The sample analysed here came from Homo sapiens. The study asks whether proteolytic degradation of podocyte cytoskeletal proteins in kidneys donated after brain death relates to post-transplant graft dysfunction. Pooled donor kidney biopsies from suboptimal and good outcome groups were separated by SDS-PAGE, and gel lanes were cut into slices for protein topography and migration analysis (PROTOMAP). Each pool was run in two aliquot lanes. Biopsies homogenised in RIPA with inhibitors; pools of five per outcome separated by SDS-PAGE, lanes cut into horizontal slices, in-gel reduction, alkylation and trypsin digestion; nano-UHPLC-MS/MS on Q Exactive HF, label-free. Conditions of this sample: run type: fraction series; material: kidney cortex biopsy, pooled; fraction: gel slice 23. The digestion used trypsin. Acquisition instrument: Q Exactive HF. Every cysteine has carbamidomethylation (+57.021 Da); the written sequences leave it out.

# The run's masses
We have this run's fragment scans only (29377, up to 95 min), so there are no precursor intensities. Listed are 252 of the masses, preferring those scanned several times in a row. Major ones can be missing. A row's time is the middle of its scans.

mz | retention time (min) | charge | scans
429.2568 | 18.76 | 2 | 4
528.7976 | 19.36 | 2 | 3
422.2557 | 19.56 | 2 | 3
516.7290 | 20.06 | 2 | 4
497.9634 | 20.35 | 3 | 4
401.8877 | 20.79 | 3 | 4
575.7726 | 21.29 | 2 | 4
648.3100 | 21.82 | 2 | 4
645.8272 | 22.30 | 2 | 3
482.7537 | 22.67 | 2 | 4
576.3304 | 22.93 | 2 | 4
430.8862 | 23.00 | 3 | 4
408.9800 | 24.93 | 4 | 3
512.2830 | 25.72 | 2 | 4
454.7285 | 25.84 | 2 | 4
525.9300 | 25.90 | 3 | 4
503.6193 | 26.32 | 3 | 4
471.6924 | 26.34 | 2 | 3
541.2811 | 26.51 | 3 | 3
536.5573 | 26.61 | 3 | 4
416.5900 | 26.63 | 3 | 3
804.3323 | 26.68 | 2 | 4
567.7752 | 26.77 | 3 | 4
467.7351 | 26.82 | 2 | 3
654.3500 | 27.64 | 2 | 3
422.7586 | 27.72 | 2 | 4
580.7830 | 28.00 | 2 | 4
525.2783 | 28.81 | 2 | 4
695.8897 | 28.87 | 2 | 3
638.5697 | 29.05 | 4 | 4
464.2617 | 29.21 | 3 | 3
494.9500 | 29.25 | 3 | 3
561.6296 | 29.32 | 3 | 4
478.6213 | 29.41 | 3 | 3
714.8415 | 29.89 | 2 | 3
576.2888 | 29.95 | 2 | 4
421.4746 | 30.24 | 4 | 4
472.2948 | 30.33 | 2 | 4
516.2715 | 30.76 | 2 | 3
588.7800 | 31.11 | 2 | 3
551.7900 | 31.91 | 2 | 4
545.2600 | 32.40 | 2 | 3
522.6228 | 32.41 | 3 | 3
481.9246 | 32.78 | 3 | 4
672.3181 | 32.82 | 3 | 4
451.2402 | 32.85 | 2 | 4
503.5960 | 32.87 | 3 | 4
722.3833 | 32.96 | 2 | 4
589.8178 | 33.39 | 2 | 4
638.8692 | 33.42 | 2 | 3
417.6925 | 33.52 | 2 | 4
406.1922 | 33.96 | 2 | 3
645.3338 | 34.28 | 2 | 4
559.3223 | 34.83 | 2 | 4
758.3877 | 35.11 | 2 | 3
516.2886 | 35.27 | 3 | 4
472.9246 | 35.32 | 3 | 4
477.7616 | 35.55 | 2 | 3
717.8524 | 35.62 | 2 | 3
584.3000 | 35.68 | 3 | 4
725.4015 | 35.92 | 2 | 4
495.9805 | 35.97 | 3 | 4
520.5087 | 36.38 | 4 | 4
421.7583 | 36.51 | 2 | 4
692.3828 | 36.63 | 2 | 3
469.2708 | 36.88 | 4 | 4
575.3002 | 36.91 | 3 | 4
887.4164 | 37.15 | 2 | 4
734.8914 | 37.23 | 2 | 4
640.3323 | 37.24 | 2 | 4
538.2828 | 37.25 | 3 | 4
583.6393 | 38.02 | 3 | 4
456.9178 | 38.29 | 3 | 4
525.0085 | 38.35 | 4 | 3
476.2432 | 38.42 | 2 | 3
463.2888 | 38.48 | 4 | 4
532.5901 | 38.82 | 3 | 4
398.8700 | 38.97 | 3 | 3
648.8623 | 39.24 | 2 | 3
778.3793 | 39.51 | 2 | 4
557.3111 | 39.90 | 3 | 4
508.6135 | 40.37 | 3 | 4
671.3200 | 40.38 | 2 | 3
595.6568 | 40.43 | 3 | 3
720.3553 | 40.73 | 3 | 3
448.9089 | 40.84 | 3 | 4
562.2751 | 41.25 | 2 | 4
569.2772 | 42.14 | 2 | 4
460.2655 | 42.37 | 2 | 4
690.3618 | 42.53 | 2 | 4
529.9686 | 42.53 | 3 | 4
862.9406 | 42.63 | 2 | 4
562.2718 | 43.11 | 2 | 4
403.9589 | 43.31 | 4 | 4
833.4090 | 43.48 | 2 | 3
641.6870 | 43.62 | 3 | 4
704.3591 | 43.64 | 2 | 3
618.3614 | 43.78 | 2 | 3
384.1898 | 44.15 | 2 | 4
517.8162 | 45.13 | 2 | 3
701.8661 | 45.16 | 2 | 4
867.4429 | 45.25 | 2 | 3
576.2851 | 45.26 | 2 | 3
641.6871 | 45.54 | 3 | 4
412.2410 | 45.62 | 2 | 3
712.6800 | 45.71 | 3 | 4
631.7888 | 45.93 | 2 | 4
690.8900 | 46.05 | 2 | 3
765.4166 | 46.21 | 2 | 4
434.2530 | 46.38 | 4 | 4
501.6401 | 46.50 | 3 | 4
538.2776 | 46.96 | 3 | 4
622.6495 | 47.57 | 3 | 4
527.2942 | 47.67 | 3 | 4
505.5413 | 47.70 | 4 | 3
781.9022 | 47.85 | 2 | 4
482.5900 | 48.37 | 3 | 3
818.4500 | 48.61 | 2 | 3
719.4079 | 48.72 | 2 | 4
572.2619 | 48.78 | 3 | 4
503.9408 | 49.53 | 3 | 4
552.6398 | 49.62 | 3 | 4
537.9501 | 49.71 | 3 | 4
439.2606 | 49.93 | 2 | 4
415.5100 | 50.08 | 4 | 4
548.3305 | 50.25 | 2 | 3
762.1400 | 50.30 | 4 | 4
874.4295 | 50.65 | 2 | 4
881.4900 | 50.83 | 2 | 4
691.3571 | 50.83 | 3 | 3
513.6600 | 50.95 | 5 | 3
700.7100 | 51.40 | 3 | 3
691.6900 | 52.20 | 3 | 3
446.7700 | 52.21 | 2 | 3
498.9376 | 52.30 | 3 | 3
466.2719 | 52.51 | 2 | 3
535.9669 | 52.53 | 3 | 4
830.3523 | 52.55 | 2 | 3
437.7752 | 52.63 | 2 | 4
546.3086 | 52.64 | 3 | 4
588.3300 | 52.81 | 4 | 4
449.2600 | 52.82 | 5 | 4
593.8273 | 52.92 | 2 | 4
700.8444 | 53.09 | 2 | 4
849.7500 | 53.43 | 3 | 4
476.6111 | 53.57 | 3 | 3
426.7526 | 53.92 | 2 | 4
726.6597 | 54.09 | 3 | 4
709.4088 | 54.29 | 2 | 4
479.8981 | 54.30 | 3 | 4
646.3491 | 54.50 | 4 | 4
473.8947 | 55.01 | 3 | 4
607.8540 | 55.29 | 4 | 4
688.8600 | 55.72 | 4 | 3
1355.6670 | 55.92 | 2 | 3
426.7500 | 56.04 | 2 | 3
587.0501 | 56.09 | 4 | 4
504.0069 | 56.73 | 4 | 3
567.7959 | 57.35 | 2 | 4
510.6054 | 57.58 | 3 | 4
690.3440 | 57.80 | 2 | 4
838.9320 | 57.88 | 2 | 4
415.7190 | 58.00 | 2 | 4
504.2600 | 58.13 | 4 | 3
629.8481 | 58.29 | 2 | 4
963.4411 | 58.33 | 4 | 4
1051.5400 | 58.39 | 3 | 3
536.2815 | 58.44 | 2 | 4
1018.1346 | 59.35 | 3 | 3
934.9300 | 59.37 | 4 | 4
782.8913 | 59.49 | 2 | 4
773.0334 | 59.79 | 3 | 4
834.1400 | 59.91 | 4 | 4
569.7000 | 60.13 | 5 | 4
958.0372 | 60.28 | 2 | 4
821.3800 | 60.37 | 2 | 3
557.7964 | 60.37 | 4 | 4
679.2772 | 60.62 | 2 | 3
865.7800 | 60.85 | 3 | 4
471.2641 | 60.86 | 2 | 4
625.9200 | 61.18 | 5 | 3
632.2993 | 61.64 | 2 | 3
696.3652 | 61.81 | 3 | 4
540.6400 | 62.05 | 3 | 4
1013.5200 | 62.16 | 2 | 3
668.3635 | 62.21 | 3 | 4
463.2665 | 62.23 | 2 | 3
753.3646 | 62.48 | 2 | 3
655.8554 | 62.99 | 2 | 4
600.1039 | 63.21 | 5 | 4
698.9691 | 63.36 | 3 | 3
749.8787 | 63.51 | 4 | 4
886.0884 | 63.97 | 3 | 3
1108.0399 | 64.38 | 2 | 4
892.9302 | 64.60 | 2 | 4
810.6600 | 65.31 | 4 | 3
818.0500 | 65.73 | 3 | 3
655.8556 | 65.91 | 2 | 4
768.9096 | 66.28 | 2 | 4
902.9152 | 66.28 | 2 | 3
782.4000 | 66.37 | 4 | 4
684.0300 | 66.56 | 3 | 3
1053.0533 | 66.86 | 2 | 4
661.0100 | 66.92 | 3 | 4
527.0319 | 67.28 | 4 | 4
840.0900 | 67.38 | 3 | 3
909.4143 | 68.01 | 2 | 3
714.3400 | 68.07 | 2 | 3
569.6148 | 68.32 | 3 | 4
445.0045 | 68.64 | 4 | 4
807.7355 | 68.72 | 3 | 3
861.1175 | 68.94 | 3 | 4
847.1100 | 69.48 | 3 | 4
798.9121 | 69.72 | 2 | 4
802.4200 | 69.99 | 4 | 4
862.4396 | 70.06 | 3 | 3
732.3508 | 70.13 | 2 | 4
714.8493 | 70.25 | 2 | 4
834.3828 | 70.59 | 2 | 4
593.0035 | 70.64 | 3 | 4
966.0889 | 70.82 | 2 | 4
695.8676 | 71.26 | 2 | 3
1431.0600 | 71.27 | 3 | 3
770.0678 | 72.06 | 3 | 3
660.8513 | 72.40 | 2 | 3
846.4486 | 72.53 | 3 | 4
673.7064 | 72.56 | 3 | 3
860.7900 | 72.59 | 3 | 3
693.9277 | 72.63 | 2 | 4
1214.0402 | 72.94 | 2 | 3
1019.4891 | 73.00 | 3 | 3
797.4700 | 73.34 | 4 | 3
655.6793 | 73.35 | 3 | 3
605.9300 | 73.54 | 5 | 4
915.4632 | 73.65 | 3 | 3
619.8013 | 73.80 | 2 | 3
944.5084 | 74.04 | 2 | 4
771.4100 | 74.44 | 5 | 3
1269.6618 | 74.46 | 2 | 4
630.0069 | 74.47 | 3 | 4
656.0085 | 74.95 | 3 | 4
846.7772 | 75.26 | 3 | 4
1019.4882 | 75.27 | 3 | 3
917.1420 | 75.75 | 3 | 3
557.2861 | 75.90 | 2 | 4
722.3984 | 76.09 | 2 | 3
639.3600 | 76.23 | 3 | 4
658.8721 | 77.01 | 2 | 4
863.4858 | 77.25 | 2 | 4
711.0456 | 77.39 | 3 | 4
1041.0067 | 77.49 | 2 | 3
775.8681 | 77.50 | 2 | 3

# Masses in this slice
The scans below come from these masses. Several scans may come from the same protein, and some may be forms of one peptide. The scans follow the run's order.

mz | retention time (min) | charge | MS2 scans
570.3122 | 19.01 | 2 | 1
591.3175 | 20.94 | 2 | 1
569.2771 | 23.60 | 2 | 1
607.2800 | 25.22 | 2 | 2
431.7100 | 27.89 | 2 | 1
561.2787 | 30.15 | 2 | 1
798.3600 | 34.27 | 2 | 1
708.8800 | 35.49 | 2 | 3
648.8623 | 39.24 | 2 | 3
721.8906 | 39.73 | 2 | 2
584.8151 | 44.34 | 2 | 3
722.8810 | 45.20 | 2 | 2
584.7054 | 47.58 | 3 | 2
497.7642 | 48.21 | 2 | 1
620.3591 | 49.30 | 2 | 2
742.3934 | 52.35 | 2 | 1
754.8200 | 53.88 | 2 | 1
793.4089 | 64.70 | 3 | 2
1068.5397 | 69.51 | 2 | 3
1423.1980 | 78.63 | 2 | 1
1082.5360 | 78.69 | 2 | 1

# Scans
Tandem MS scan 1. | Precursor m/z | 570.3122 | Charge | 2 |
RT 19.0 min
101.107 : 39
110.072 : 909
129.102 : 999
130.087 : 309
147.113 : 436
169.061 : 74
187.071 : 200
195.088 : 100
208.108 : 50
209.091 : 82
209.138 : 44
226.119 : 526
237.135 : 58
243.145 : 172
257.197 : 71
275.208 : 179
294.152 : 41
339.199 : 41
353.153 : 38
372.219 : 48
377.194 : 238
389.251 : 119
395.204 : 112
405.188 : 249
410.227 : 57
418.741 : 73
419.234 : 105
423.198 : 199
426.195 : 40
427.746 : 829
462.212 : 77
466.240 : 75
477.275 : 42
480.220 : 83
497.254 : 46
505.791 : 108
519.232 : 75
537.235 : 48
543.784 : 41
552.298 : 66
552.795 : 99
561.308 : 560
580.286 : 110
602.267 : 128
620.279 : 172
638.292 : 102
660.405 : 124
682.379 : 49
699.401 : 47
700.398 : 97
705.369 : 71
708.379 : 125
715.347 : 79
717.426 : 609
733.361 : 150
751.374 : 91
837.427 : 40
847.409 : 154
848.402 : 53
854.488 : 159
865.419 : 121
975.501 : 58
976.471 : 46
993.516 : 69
Top hit: EGVHGGTLNKK
Assignment confidence: 99%
Other candidates: none
From: a variant or close relative of Profilin-2 (PFN2, P35080)
Interpreted peaks: 101.107 is immonium K, 110.072 is immonium H, 129.102 is y1-H2O, 130.087 is y1-NH3, 147.113 is y1, 169.061 is b2-H2O, 187.071 is b2, 195.088 is HG internal, 209.138 is VH-CO internal, 237.135 is VH internal, 243.145 is NK internal, 257.197 is y2-H2O, 275.208 is y2, 389.251 is y3, 395.204 is a4, 405.188 is b4-H2O, 418.741 is y8-H2O^2, 419.234 is y8-NH3^2, 423.198 is b4, 427.746 is y8^2, 462.212 is b5-H2O, 477.275 is y9^2, 480.220 is b5, 505.791 is y10^2, 519.232 is b6-H2O, 561.308 is p-H2O^2, 620.279 is b7-H2O, 638.292 is b7, 660.405 is y6, 700.398 is y7-NH3, 717.426 is y7, 733.361 is b8-H2O, 751.374 is b8, 837.427 is a9, 847.409 is b9-H2O, 854.488 is y8, 865.419 is b9, 975.501 is b10-H2O, 993.516 is b10

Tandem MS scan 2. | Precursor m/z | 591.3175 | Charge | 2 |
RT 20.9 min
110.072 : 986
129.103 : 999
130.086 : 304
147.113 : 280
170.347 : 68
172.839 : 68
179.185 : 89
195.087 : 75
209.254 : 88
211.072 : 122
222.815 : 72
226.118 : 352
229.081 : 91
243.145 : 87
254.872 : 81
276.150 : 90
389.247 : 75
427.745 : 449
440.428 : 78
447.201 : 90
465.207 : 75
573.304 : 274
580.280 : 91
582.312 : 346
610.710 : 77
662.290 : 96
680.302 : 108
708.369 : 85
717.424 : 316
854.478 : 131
Relative to scan 1, the neutral mass is about 42.01 Da heavier. The peaks in common include that scan's y1, y3, y7, y8 and y8^2. Shifted by that mass: scan 1's b2 to 229.081, b4 to 465.207, b7 to 680.302.
Top hit: [+42.0106]-EGVHGGTLNKK
Assignment confidence: 80%
Other candidates: none
From: a variant or close relative of Profilin-2 (PFN2, P35080), if the peptide is right
Interpreted peaks: 110.072 is immonium H, 129.103 is y1-H2O, 130.086 is y1-NH3, 147.113 is y1, 195.087 is HG internal, 211.072 is b2-H2O, 229.081 is b2, 243.145 is NK internal, 389.247 is y3, 427.745 is y8^2, 447.201 is b4-H2O, 465.207 is b4, 582.312 is p-H2O^2, 662.290 is b7-H2O, 680.302 is b7, 717.424 is y7, 854.478 is y8

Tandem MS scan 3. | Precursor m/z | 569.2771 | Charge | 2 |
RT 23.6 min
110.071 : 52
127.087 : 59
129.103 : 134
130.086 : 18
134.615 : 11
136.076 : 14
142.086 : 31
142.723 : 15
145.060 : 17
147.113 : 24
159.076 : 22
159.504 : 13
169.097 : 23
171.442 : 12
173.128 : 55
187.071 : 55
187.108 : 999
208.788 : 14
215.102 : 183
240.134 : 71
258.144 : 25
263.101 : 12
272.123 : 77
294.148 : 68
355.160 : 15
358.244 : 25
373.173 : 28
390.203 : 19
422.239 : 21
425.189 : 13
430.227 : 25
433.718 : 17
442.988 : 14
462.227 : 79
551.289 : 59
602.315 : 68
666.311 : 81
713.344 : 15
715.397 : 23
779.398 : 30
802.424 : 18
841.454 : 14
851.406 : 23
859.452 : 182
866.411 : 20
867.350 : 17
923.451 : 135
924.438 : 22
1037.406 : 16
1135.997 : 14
Top hit: DVGSLDEKM[+15.9949]K
Assignment confidence: 99%
Other candidates: none
From: Protein S100-A13 (S100A13, Q99584)
Interpreted peaks: 129.103 is y1-H2O, 130.086 is y1-NH3, 145.060 is GS internal, 147.113 is y1, 187.108 is a2, 215.102 is b2, 240.134 is EK-H2O internal, 258.144 is EK internal, 272.123 is b3, 294.148 is y2, 355.160 is DEK-H2O internal, 358.244 is y3-CH4SO, 373.173 is DEK internal, 390.203 is y6^2, 422.239 is y3, 430.227 is y8-CH4SO^2, 433.718 is y7^2, 462.227 is y8^2, 551.289 is y4, 602.315 is y5-CH4SO, 666.311 is y5, 715.397 is y6-CH4SO, 779.398 is y6, 802.424 is y7-CH4SO, 859.452 is y8-CH4SO, 923.451 is y8

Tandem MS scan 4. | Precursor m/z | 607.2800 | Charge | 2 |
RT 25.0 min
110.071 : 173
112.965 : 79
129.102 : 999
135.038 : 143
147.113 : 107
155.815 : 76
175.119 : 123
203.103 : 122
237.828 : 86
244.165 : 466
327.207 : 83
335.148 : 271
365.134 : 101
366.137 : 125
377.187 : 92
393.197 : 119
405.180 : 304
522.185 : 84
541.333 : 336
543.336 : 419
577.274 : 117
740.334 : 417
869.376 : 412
Top hit: ESKEYLECR
Assignment confidence: 99%
Other candidates: none
From: Cytochrome c oxidase assembly protein COX19 (COX19, Q49B96)
Interpreted peaks: 175.119 is y1, 335.148 is y2, 577.274 is y4, 740.334 is y5, 869.376 is y6

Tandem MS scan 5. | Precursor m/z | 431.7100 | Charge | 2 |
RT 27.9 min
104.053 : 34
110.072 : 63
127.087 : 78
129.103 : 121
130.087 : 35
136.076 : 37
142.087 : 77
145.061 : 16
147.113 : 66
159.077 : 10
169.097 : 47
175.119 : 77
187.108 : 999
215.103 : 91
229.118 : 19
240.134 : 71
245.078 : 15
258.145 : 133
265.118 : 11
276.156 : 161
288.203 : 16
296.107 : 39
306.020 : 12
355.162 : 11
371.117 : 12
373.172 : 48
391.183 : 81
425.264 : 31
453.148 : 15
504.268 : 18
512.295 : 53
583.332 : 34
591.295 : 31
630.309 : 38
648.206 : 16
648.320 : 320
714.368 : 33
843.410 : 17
Compared with scan 3, the neutral mass is about 275.13 Da lighter. Recurring here: that scan's b2 and y1. Moved by the same mass: that scan's y4 to 276.156 (y2 here), y5 to 391.183 (y3 here), y6 to 504.268 (y4 here), y8 to 648.320 (y6 here).
Top hit: DVGSLDEK
Assignment confidence: 99%
Other candidates: none
From: Protein S100-A13 (S100A13, Q99584)
Interpreted peaks: 129.103 is y1-H2O, 130.087 is y1-NH3, 145.061 is GS internal, 147.113 is y1, 187.108 is a2, 215.103 is b2, 229.118 is LD internal, 245.078 is DE internal, 258.145 is y2-H2O, 276.156 is y2, 373.172 is y3-H2O, 391.183 is y3, 504.268 is y4, 591.295 is y5, 630.309 is y6-H2O, 648.320 is y6
Another precursor seems to contribute: KCYEMASHLR (3+, m/z 432.21): 175.119 is y1, 288.203 is y2, 425.264 is y3, 512.295 is y4, 583.332 is y5, 714.368 is y6, 843.410 is y7

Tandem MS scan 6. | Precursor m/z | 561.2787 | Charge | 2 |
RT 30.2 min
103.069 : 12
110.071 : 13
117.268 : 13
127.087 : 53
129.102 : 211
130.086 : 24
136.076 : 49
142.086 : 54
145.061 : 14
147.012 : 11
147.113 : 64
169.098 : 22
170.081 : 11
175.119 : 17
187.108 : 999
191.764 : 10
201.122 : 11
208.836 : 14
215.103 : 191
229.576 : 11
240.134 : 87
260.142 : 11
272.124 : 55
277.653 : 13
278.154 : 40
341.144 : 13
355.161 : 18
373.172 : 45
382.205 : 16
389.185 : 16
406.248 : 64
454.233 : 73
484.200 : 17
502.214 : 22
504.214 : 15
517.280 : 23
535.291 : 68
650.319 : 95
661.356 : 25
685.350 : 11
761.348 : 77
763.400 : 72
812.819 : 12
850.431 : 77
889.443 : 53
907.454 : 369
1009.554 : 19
Compared with scan 3, this peptide measures about 16.00 Da lighter. Recurring here: scan 3's b2, b3 and y1. Shifted by that mass: scan 3's y2 to 278.154, y3 to 406.248, y4 to 535.291, y5 to 650.319, y6 to 763.400.
Top hit: DVGSLDEKMK
Assignment confidence: 99%
Other candidates: none
From: Protein S100-A13 (S100A13, Q99584)
Interpreted peaks: 129.102 is y1-H2O, 130.086 is y1-NH3, 145.061 is GS internal, 147.113 is y1, 187.108 is a2, 201.122 is SL internal, 215.103 is b2, 260.142 is y2-H2O, 272.124 is b3, 278.154 is y2, 341.144 is b4-H2O, 355.161 is DEK-H2O internal, 373.172 is DEK internal, 382.205 is y6^2, 389.185 is EKM internal, 406.248 is y3, 454.233 is y8^2, 504.214 is DEKM internal, 517.280 is y4-H2O, 535.291 is y4, 650.319 is y5, 763.400 is y6, 850.431 is y7, 889.443 is y8-H2O, 907.454 is y8

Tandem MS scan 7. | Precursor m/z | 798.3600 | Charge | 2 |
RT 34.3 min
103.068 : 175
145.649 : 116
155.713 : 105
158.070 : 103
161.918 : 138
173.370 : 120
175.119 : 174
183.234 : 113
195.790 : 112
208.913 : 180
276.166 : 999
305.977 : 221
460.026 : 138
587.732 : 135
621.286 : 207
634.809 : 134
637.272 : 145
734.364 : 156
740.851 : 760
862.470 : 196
Top hit: DPDDQYKLTEDTR
Assignment confidence: 99%
Other candidates: none
From: U6 snRNA-associated Sm-like protein LSm7 (LSM7, Q9UK45)
Interpreted peaks: 175.119 is y1, 276.166 is y2, 621.286 is y5, 634.809 is y10^2, 734.364 is y6, 740.851 is y12^2, 862.470 is y7

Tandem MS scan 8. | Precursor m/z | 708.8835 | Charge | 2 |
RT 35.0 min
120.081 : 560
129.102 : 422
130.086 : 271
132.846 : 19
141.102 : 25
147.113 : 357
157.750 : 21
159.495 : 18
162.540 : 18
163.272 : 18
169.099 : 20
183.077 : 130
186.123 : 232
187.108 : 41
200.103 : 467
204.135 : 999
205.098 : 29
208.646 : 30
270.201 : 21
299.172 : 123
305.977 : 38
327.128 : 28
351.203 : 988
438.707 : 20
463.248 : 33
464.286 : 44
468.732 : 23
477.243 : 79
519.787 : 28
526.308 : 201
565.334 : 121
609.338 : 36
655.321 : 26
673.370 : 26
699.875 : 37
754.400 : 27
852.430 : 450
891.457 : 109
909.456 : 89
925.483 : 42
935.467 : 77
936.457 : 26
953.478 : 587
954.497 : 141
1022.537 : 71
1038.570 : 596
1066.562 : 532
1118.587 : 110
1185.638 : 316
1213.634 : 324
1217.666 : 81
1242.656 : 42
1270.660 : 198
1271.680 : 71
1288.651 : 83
Top hit: AQVARPGGDTIFGK
Assignment confidence: 99%
Other candidates: none
From: Adenosine 5'-monophosphoramidase HINT1 (HINT1, P49773)
Interpreted peaks: 120.081 is immonium F, 129.102 is y1-H2O, 130.086 is y1-NH3, 147.113 is y1, 183.077 is b2-NH3, 186.123 is y2-H2O, 187.108 is y2-NH3, 200.103 is b2, 204.135 is y2, 205.098 is FG internal, 299.172 is b3, 327.128 is PGGD internal, 351.203 is y3, 464.286 is y4, 468.732 is b10-NH3^2, 477.243 is b10^2, 526.308 is b5, 565.334 is y5, 609.338 is y12^2, 673.370 is y13^2, 699.875 is p-H2O^2, 852.430 is b9, 891.457 is y9, 925.483 is a10, 935.467 is b10-H2O, 936.457 is b10-NH3, 953.478 is b10, 1038.570 is a11, 1066.562 is b11, 1118.587 is y11, 1185.638 is a12, 1213.634 is b12, 1217.666 is y12, 1242.656 is a13, 1270.660 is b13

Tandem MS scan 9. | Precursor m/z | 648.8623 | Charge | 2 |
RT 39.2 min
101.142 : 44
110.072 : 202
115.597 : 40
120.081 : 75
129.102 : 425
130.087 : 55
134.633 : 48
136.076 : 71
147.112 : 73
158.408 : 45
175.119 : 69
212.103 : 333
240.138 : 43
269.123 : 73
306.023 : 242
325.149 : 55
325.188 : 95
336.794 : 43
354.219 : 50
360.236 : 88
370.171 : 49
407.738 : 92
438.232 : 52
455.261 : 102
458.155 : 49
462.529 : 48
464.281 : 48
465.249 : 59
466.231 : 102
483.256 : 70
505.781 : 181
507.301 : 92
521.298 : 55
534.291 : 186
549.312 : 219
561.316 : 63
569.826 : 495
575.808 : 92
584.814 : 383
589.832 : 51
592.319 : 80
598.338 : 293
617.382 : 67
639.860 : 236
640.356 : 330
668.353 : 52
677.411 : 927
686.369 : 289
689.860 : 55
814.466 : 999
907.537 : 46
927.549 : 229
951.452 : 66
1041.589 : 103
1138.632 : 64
Top hit: TGPNLHGLFGRK
Assignment confidence: 99%
Other candidates: none
From: Cytochrome c (CYCS, P99999)
Interpreted peaks: 110.072 is immonium H, 120.081 is immonium F, 129.102 is y1-H2O, 130.087 is y1-NH3, 147.112 is y1, 212.103 is PN internal, 269.123 is GPN internal, 325.188 is PNL internal, 360.236 is y3, 370.171 is b4, 407.738 is y7^2, 455.261 is a5, 464.281 is y8^2, 465.249 is b5-H2O, 466.231 is b5-NH3, 483.256 is b5, 507.301 is y4, 521.298 is y9^2, 561.316 is y10-NH3^2, 569.826 is y10^2, 575.808 is b11^2, 589.832 is y11-NH3^2, 598.338 is y11^2, 639.860 is p-H2O^2, 640.356 is p-NH3^2, 677.411 is y6, 814.466 is y7, 927.549 is y8, 1041.589 is y9, 1138.632 is y10

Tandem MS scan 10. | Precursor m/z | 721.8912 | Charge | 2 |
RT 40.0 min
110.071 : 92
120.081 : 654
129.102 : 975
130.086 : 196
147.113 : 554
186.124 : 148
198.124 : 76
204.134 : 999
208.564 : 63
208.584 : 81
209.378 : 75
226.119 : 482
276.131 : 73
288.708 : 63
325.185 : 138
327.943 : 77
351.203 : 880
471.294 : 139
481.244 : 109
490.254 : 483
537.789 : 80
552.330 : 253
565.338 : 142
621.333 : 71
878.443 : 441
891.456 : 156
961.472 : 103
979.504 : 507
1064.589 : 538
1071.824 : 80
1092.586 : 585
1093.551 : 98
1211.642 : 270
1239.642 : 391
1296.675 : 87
Relative to scan 8, this peptide measures about 26.02 Da heavier. Recurring here: scan 8's y1, y2, y3, y5 and y9. Moved by the same mass: that scan's b2 to 226.119, b3 to 325.185, b5 to 552.330, b9 to 878.443, b10 to 979.504.
Top hit: [+26.0157]-AQVARPGGDTIFGK
Assignment confidence: 90%
Other candidates: none
From: Adenosine 5'-monophosphoramidase HINT1 (HINT1, P49773)
Interpreted peaks: 120.081 is immonium F, 129.102 is y1-H2O, 130.086 is y1-NH3, 147.113 is y1, 186.124 is y2-H2O, 198.124 is a2, 204.134 is y2, 226.119 is b2, 325.185 is b3, 351.203 is y3, 481.244 is b10-H2O^2, 490.254 is b10^2, 537.789 is b11-H2O^2, 552.330 is b5, 565.338 is y5, 878.443 is b9, 891.456 is y9, 961.472 is b10-H2O, 979.504 is b10, 1064.589 is a11, 1092.586 is b11, 1239.642 is b12, 1296.675 is b13

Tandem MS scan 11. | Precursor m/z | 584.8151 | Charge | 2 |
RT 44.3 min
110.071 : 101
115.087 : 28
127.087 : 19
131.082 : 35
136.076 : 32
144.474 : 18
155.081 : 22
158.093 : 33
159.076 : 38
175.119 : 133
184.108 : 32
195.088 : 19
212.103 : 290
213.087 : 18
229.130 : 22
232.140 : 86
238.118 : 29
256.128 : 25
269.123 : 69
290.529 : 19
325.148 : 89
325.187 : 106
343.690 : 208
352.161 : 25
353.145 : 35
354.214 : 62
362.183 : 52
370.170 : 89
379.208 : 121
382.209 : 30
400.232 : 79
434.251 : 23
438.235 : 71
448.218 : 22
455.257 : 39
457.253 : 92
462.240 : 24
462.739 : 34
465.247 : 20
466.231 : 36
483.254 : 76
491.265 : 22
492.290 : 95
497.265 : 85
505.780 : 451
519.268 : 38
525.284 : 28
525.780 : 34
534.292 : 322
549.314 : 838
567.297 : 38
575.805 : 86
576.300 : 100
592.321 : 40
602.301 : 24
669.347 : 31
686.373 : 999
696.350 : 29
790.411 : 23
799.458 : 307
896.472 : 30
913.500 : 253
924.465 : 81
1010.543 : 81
Against scan 9, this peptide measures about 128.09 Da lighter. Shared peaks include scan 9's b4 and b5. Shifted by that mass, divided by the ion's charge: that scan's y3 to 232.140 (y2 here), y4 to 379.208 (y3 here), y6 to 549.314 (y5 here), y7 to 686.373 (y6 here), y7^2 to 343.690 (y6^2 here).
Top hit: TGPNLHGLFGR
Assignment confidence: 99%
Other candidates: none
From: Cytochrome c (CYCS, P99999)
Interpreted peaks: 110.071 is immonium H, 127.087 is GP-CO internal, 131.082 is a2, 155.081 is GP internal, 158.093 is y1-NH3, 159.076 is b2, 175.119 is y1, 184.108 is PN-CO internal, 195.088 is HG internal, 212.103 is PN internal, 232.140 is y2, 238.118 is b3-H2O, 256.128 is b3, 269.123 is GPN internal, 325.187 is PNL internal, 343.690 is y6^2, 352.161 is b4-H2O, 353.145 is b4-NH3, 362.183 is y3-NH3, 370.170 is b4, 379.208 is y3, 382.209 is GPNL internal, 400.232 is y7^2, 457.253 is y8^2, 465.247 is b5-H2O, 466.231 is b5-NH3, 483.254 is b5, 492.290 is y4, 497.265 is y9-NH3^2, 505.780 is y9^2, 519.268 is PNLHG internal, 525.780 is y10-NH3^2, 534.292 is y10^2, 549.314 is y5, 575.805 is p-H2O^2, 576.300 is p-NH3^2, 602.301 is b6-H2O, 669.347 is y6-NH3, 686.373 is y6, 790.411 is b8, 799.458 is y7, 896.472 is y8-NH3, 913.500 is y8, 1010.543 is y9

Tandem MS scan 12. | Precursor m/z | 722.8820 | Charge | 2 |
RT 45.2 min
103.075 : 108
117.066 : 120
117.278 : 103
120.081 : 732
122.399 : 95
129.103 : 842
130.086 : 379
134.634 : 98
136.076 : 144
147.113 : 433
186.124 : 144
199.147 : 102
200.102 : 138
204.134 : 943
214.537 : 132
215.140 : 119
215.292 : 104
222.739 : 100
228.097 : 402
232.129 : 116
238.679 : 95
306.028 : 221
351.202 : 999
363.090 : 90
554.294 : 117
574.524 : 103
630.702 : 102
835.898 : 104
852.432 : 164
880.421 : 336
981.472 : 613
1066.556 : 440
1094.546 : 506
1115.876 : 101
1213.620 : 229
Relative to scan 8, the neutral mass is about 28.00 Da heavier. Shared peaks include scan 8's y1, y2 and y3. Shifted by that mass: that scan's b2 to 228.097, b5 to 554.294, b9 to 880.421, b10 to 981.472, b11 to 1094.546.
Top hit: [+27.9949]-AQVARPGGDTIFGK
Assignment confidence: 85%
Other candidates: none
From: Adenosine 5'-monophosphoramidase HINT1 (HINT1, P49773)
Interpreted peaks: 120.081 is immonium F, 129.103 is y1-H2O, 130.086 is y1-NH3, 147.113 is y1, 186.124 is y2-H2O, 200.102 is a2, 204.134 is y2, 215.140 is TI internal, 228.097 is b2, 351.202 is y3, 554.294 is b5, 852.432 is a9, 880.421 is b9, 981.472 is b10, 1066.556 is a11, 1094.546 is b11

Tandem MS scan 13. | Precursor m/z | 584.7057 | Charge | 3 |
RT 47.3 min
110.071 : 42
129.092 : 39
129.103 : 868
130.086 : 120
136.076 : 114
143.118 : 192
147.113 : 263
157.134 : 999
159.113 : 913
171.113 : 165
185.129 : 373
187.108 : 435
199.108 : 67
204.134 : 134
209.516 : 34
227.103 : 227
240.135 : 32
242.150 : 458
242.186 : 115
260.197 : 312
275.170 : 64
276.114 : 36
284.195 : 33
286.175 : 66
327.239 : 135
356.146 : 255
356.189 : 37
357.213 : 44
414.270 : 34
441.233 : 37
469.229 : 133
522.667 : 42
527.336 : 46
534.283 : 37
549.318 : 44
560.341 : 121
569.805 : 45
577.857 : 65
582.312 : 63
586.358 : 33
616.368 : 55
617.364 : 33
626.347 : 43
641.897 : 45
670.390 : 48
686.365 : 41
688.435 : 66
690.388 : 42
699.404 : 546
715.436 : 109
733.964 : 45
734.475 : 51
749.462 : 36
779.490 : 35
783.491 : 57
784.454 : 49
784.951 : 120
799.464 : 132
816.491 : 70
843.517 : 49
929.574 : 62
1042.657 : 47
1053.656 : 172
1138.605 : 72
Top hit: SVVALKTPIKVELVAGK
Assignment confidence: 99%
Other candidates: none
From: CDGSH iron-sulfur domain-containing protein 3, mitochondrial (CISD3, P0C7P0)
Interpreted peaks: 129.103 is y1-H2O, 130.086 is y1-NH3, 147.113 is y1, 159.113 is a2, 187.108 is b2, 204.134 is y2, 275.170 is y3, 284.195 is VAL internal, 286.175 is b3, 357.213 is b4, 414.270 is ALKT internal, 522.667 is y15^3, 527.336 is y10^2, 577.857 is y11^2, 616.368 is y6, 641.897 is y12^2, 715.436 is y7, 733.964 is y14^2, 783.491 is y15^2, 843.517 is y8, 1053.656 is y10

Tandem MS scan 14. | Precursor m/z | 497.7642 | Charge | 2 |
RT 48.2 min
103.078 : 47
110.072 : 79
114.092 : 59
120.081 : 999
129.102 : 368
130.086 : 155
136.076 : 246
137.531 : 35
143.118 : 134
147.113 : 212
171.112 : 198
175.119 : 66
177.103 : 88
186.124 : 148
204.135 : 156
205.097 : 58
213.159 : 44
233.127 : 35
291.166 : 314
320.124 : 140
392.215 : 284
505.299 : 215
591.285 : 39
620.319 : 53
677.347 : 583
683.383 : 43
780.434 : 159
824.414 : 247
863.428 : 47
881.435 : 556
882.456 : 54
Top hit: LGFGDLTSGK
Assignment confidence: 99%
Other candidates: none
From: Cytochrome c oxidase assembly protein COX19 (COX19, Q49B96)
Interpreted peaks: 120.081 is immonium F, 129.102 is y1-H2O, 130.086 is y1-NH3, 143.118 is a2, 147.113 is y1, 171.112 is b2, 177.103 is GF-CO internal, 186.124 is y2-H2O, 204.135 is y2, 205.097 is GF internal, 291.166 is y3, 320.124 is FGD internal, 392.215 is y4, 505.299 is y5, 620.319 is y6, 677.347 is y7, 824.414 is y8, 863.428 is y9-H2O, 881.435 is y9

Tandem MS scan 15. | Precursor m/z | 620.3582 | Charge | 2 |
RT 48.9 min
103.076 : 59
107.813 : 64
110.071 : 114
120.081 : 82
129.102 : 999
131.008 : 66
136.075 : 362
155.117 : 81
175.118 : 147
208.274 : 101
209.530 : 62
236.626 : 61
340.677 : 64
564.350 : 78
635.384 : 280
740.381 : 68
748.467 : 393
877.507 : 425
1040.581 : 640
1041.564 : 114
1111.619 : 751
Top hit: KAYELALYLR
Assignment confidence: 99%
Other candidates: none
From: a variant or close relative of Profilin-2 (PFN2, P35080)
Interpreted peaks: 136.075 is immonium Y, 175.118 is y1, 564.350 is y4, 635.384 is y5, 748.467 is y6, 877.507 is y7, 1040.581 is y8, 1111.619 is y9

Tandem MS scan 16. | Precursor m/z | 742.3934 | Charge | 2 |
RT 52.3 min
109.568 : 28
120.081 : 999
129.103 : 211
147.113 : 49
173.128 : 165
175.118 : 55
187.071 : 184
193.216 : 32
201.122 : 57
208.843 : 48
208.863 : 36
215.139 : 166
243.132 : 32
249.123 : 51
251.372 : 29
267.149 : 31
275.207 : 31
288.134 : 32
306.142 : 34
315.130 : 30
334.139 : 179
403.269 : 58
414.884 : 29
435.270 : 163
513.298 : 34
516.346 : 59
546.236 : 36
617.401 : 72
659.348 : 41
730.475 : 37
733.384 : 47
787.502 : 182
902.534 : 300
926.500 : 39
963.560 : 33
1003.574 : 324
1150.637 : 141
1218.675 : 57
Top hit: EGFFTN[+0.9840]GLTLGAKK
Assignment confidence: 99%
Other candidates: none
From: Profilin-2 (PFN2, P35080)
Interpreted peaks: 120.081 is immonium F, 129.103 is y1-H2O, 147.113 is y1, 187.071 is b2, 215.139 is LT internal, 249.123 is FT internal, 275.207 is y2, 306.142 is a3, 334.139 is b3, 403.269 is y4, 516.346 is y5, 617.401 is y6, 730.475 is y7, 733.384 is p-H2O^2, 787.502 is y8, 902.534 is y9, 1003.574 is y10, 1150.637 is y11

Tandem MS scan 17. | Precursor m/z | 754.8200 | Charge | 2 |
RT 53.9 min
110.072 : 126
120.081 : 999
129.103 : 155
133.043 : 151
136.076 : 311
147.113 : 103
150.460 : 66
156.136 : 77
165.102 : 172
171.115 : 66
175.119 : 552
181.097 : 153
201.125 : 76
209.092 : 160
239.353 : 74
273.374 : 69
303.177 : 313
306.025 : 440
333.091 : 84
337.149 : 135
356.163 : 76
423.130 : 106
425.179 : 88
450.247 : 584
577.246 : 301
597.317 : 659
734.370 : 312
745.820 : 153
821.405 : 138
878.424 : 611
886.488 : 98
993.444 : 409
Top hit: [-17.0265]-QPFCDGSHFFQR
Assignment confidence: 99%
Other candidates: none
From: CDGSH iron-sulfur domain-containing protein 3, mitochondrial (CISD3, P0C7P0)
Interpreted peaks: 110.072 is immonium H, 120.081 is immonium F, 133.043 is immonium C(cam), 175.119 is y1, 181.097 is a2, 209.092 is b2, 303.177 is y2, 356.163 is b3, 450.247 is y3, 577.246 is y9^2, 597.317 is y4, 734.370 is y5, 745.820 is p-H2O^2, 821.405 is y6, 878.424 is y7, 993.444 is y8

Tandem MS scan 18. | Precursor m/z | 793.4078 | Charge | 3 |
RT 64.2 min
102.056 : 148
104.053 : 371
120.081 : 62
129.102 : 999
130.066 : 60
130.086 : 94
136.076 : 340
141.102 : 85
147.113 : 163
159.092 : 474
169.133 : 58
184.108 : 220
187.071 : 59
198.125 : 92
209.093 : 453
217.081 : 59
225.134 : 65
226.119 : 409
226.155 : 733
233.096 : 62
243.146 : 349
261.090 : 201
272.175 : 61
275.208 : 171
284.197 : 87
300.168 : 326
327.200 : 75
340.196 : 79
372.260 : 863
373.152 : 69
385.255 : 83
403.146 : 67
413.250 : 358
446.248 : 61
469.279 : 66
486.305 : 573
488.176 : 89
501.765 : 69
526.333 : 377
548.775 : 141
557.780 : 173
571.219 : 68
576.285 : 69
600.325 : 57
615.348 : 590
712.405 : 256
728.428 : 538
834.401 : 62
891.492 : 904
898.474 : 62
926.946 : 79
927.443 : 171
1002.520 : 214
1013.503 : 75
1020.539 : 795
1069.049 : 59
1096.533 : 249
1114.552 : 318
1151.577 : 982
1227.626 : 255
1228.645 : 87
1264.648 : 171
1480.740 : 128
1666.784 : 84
Top hit: NKGIIWGEDTLMEYLENPKK
Assignment confidence: 99%
Other candidates: none
From: Cytochrome c (CYCS, P99999)
Interpreted peaks: 102.056 is immonium E, 104.053 is immonium M, 129.102 is y1-H2O, 130.086 is y1-NH3, 136.076 is immonium Y, 147.113 is y1, 159.092 is immonium W, 187.071 is GE internal, 198.125 is b4-H2O^2, 217.081 is DT internal, 225.134 is b2-H2O, 226.119 is b2-NH3, 226.155 is PK internal, 233.096 is ME-CO internal, 243.146 is b2, 261.090 is ME internal, 272.175 is a3, 275.208 is y2, 284.197 is GII internal, 300.168 is b3, 340.196 is NPK internal, 372.260 is y3, 373.152 is WGE internal, 385.255 is a4, 403.146 is GEDT internal, 413.250 is b4, 446.248 is y7^2, 469.279 is y4-NH3, 486.305 is y4, 488.176 is WGED internal, 501.765 is y8-H2O^2, 526.333 is b5, 548.775 is b10-H2O^2, 557.780 is b10^2, 576.285 is y9^2, 615.348 is y5, 712.405 is b6, 728.428 is y6, 891.492 is y7, 898.474 is b8, 926.946 is y15^2, 927.443 is y15^2 iso1, 1002.520 is y8-H2O, 1013.503 is b9, 1020.539 is y8, 1096.533 is b10-H2O, 1114.552 is b10, 1151.577 is y9, 1227.626 is b11, 1264.648 is y10, 1480.740 is y12, 1666.784 is y14

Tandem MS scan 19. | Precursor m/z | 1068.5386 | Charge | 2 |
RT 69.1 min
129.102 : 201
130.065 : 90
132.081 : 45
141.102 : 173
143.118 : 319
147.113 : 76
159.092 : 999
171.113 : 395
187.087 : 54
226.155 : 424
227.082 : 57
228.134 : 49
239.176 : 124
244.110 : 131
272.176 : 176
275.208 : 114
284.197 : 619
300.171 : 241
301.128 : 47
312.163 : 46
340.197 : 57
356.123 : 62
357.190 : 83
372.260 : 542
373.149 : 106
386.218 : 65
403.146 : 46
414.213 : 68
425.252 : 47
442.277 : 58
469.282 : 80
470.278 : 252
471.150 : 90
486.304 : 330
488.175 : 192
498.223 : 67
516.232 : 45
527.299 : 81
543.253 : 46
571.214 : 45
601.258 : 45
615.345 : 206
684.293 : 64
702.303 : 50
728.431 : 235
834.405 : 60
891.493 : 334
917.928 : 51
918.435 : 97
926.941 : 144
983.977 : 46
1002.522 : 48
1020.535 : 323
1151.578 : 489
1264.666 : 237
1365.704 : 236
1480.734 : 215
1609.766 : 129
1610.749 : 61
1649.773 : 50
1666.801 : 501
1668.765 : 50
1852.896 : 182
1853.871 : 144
Relative to scan 18, this peptide measures about 242.14 Da lighter. Shared peaks include that scan's y6, y7, y8, y9, y10, y12, y14 and y15^2. Moved by the same mass: scan 18's b4 to 171.113 (b2 here), b5 to 284.197 (b3 here), b6 to 470.278 (b4 here).
Top hit: GIIWGEDTLMEYLENPKK
Assignment confidence: 99%
Other candidates: none
From: Cytochrome c (CYCS, P99999)
Interpreted peaks: 129.102 is y1-H2O, 143.118 is a2, 147.113 is y1, 159.092 is immonium W, 171.113 is b2, 226.155 is PK internal, 244.110 is WG internal, 272.176 is IW-CO internal, 275.208 is y2, 284.197 is b3, 300.171 is IW internal, 340.197 is NPK internal, 357.190 is IWG internal, 372.260 is y3, 373.149 is WGE internal, 403.146 is GEDT internal, 469.282 is y4-NH3, 470.278 is b4, 486.304 is y4, 488.175 is WGED internal, 527.299 is b5, 615.345 is y5, 728.431 is y6, 891.493 is y7, 918.435 is y15-NH3^2, 926.941 is y15^2, 1002.522 is y8-H2O, 1020.535 is y8, 1151.578 is y9, 1264.666 is y10, 1365.704 is y11, 1480.734 is y12, 1609.766 is y13, 1649.773 is y14-NH3, 1666.801 is y14

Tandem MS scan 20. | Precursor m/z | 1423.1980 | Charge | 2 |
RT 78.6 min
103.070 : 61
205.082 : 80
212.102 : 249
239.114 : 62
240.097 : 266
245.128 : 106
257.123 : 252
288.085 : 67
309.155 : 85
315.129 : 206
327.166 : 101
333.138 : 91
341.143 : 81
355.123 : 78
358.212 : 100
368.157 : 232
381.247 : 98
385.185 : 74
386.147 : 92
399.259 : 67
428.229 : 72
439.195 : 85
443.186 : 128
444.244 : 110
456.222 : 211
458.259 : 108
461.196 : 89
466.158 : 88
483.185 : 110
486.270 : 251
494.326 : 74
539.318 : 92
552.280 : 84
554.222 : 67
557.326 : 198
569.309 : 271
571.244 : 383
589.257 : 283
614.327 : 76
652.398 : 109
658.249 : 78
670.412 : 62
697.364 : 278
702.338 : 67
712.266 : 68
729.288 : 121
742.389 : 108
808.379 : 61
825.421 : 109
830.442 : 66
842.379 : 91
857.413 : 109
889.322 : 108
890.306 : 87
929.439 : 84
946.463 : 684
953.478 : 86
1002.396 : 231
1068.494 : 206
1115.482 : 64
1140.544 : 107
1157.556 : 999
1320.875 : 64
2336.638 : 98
Top hit: GTSVVLICPQDGM[+15.9949]EAIPNPFIQQQDA picked at isotope +1
Assignment confidence: 85%
Other candidates: none
From: U6 snRNA-associated Sm-like protein LSm7 (LSM7, Q9UK45)
Interpreted peaks: 205.082 is y2, 212.102 is PN internal, 245.128 is PF internal, 257.123 is QQ internal, 309.155 is PNP internal, 315.129 is y3-H2O, 327.166 is b4-H2O, 333.138 is y3, 341.143 is PQD internal, 358.212 is PFI internal, 385.185 is QQQ internal, 386.147 is CPQ internal, 399.259 is SVVL internal, 443.186 is y4-H2O, 444.244 is b5, 456.222 is PNPF internal, 461.196 is y4, 486.270 is VLIC internal, 539.318 is b6-H2O, 557.326 is b6, 569.309 is PNPFI internal, 571.244 is y5-H2O, 589.257 is y5, 614.327 is PFIQQ internal, 652.398 is b7-H2O, 670.412 is b7, 697.364 is PNPFIQ internal, 702.338 is y6, 742.389 is PFIQQQ internal, 830.442 is b8, 929.439 is y8-NH3, 946.463 is y8, 1140.544 is y10-NH3, 1157.556 is y10

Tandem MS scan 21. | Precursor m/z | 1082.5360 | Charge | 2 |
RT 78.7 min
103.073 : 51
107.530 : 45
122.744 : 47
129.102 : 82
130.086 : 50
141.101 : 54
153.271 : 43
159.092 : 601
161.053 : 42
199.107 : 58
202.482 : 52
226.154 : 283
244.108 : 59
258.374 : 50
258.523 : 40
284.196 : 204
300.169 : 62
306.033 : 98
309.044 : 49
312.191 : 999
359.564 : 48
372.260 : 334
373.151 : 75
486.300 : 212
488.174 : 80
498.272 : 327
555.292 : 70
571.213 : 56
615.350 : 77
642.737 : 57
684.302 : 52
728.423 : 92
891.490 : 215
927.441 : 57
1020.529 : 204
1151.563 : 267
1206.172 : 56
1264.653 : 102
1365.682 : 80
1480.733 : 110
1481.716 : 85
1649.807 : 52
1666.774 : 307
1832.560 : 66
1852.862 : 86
Relative to scan 19, the neutral mass is about 27.99 Da heavier. Shared peaks include that scan's y6, y7, y8, y9, y10, y11, y12 and y14. Moved by the same mass: scan 19's b2 to 199.107, b3 to 312.191, b4 to 498.272, b5 to 555.292.
Top hit: [+27.9949]-GIIWGEDTLMEYLENPKK
Assignment confidence: 90%
Other candidates: none
From: Cytochrome c (CYCS, P99999)
Interpreted peaks: 129.102 is y1-H2O, 130.086 is y1-NH3, 159.092 is immonium W, 199.107 is b2, 226.154 is PK internal, 244.108 is WG internal, 284.196 is a3, 300.169 is IW internal, 312.191 is b3, 372.260 is y3, 373.151 is WGE internal, 486.300 is y4, 488.174 is WGED internal, 498.272 is b4, 555.292 is b5, 615.350 is y5, 728.423 is y6, 891.490 is y7, 1020.529 is y8, 1151.563 is y9, 1264.653 is y10, 1365.682 is y11, 1480.733 is y12, 1666.774 is y14, 1852.862 is y15

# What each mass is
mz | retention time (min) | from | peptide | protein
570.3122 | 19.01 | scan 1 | EGVHGGTLNKK | a variant or close relative of PFN2
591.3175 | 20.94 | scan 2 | [+42.0106]-EGVHGGTLNKK (uncertain) | a variant or close relative of PFN2, if the peptide is right
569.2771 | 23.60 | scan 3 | DVGSLDEKM[+15.9949]K | S100A13
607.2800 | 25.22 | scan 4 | ESKEYLECR | COX19
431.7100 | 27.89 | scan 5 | DVGSLDEK | S100A13
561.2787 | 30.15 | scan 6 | DVGSLDEKMK | S100A13
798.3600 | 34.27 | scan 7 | DPDDQYKLTEDTR | LSM7
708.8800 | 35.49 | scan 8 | AQVARPGGDTIFGK | HINT1
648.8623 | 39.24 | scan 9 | TGPNLHGLFGRK | CYCS
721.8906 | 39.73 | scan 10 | [+26.0157]-AQVARPGGDTIFGK | HINT1
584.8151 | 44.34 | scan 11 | TGPNLHGLFGR | CYCS
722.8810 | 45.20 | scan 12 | [+27.9949]-AQVARPGGDTIFGK | HINT1
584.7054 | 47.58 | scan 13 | SVVALKTPIKVELVAGK | CISD3
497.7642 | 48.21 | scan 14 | LGFGDLTSGK | COX19
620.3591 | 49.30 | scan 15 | KAYELALYLR | a variant or close relative of PFN2
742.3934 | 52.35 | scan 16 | EGFFTN[+0.9840]GLTLGAKK | PFN2
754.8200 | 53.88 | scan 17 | [-17.0265]-QPFCDGSHFFQR | CISD3
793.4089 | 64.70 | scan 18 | NKGIIWGEDTLMEYLENPKK | CYCS
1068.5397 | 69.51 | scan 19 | GIIWGEDTLMEYLENPKK | CYCS
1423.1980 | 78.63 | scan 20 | GTSVVLICPQDGM[+15.9949]EAIPNPFIQQQDA picked at isotope +1 | LSM7
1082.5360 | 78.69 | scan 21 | [+27.9949]-GIIWGEDTLMEYLENPKK | CYCS

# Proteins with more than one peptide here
- Scans 1, 15 and 16: 3 peptides of Profilin-2 (PFN2, P35080) or of its close relatives. Scan 2 may belong here too.
- Scans 3, 5 and 6: 2 peptides of Protein S100-A13 (S100A13, Q99584). These scans cover residues 52-61 of its 98 residues.
- Scans 4 and 14: 2 peptides of Cytochrome c oxidase assembly protein COX19 (COX19, Q49B96). These scans cover residues 54-62 and 76-85 of its 90 residues.
- Scans 7 and 20: 2 peptides of U6 snRNA-associated Sm-like protein LSm7 (LSM7, Q9UK45). These scans cover residues 57-69 and 78-103 of its 103 residues.
- Scans 9, 11, 18, 19 and 21: 4 peptides of Cytochrome c (CYCS, P99999). These scans cover residues 29-40 and 55-74 of its 105 residues.
- Scans 13 and 17: 2 peptides of CDGSH iron-sulfur domain-containing protein 3, mitochondrial (CISD3, P0C7P0). These scans cover residues 39-55 and 68-79 of its 127 residues.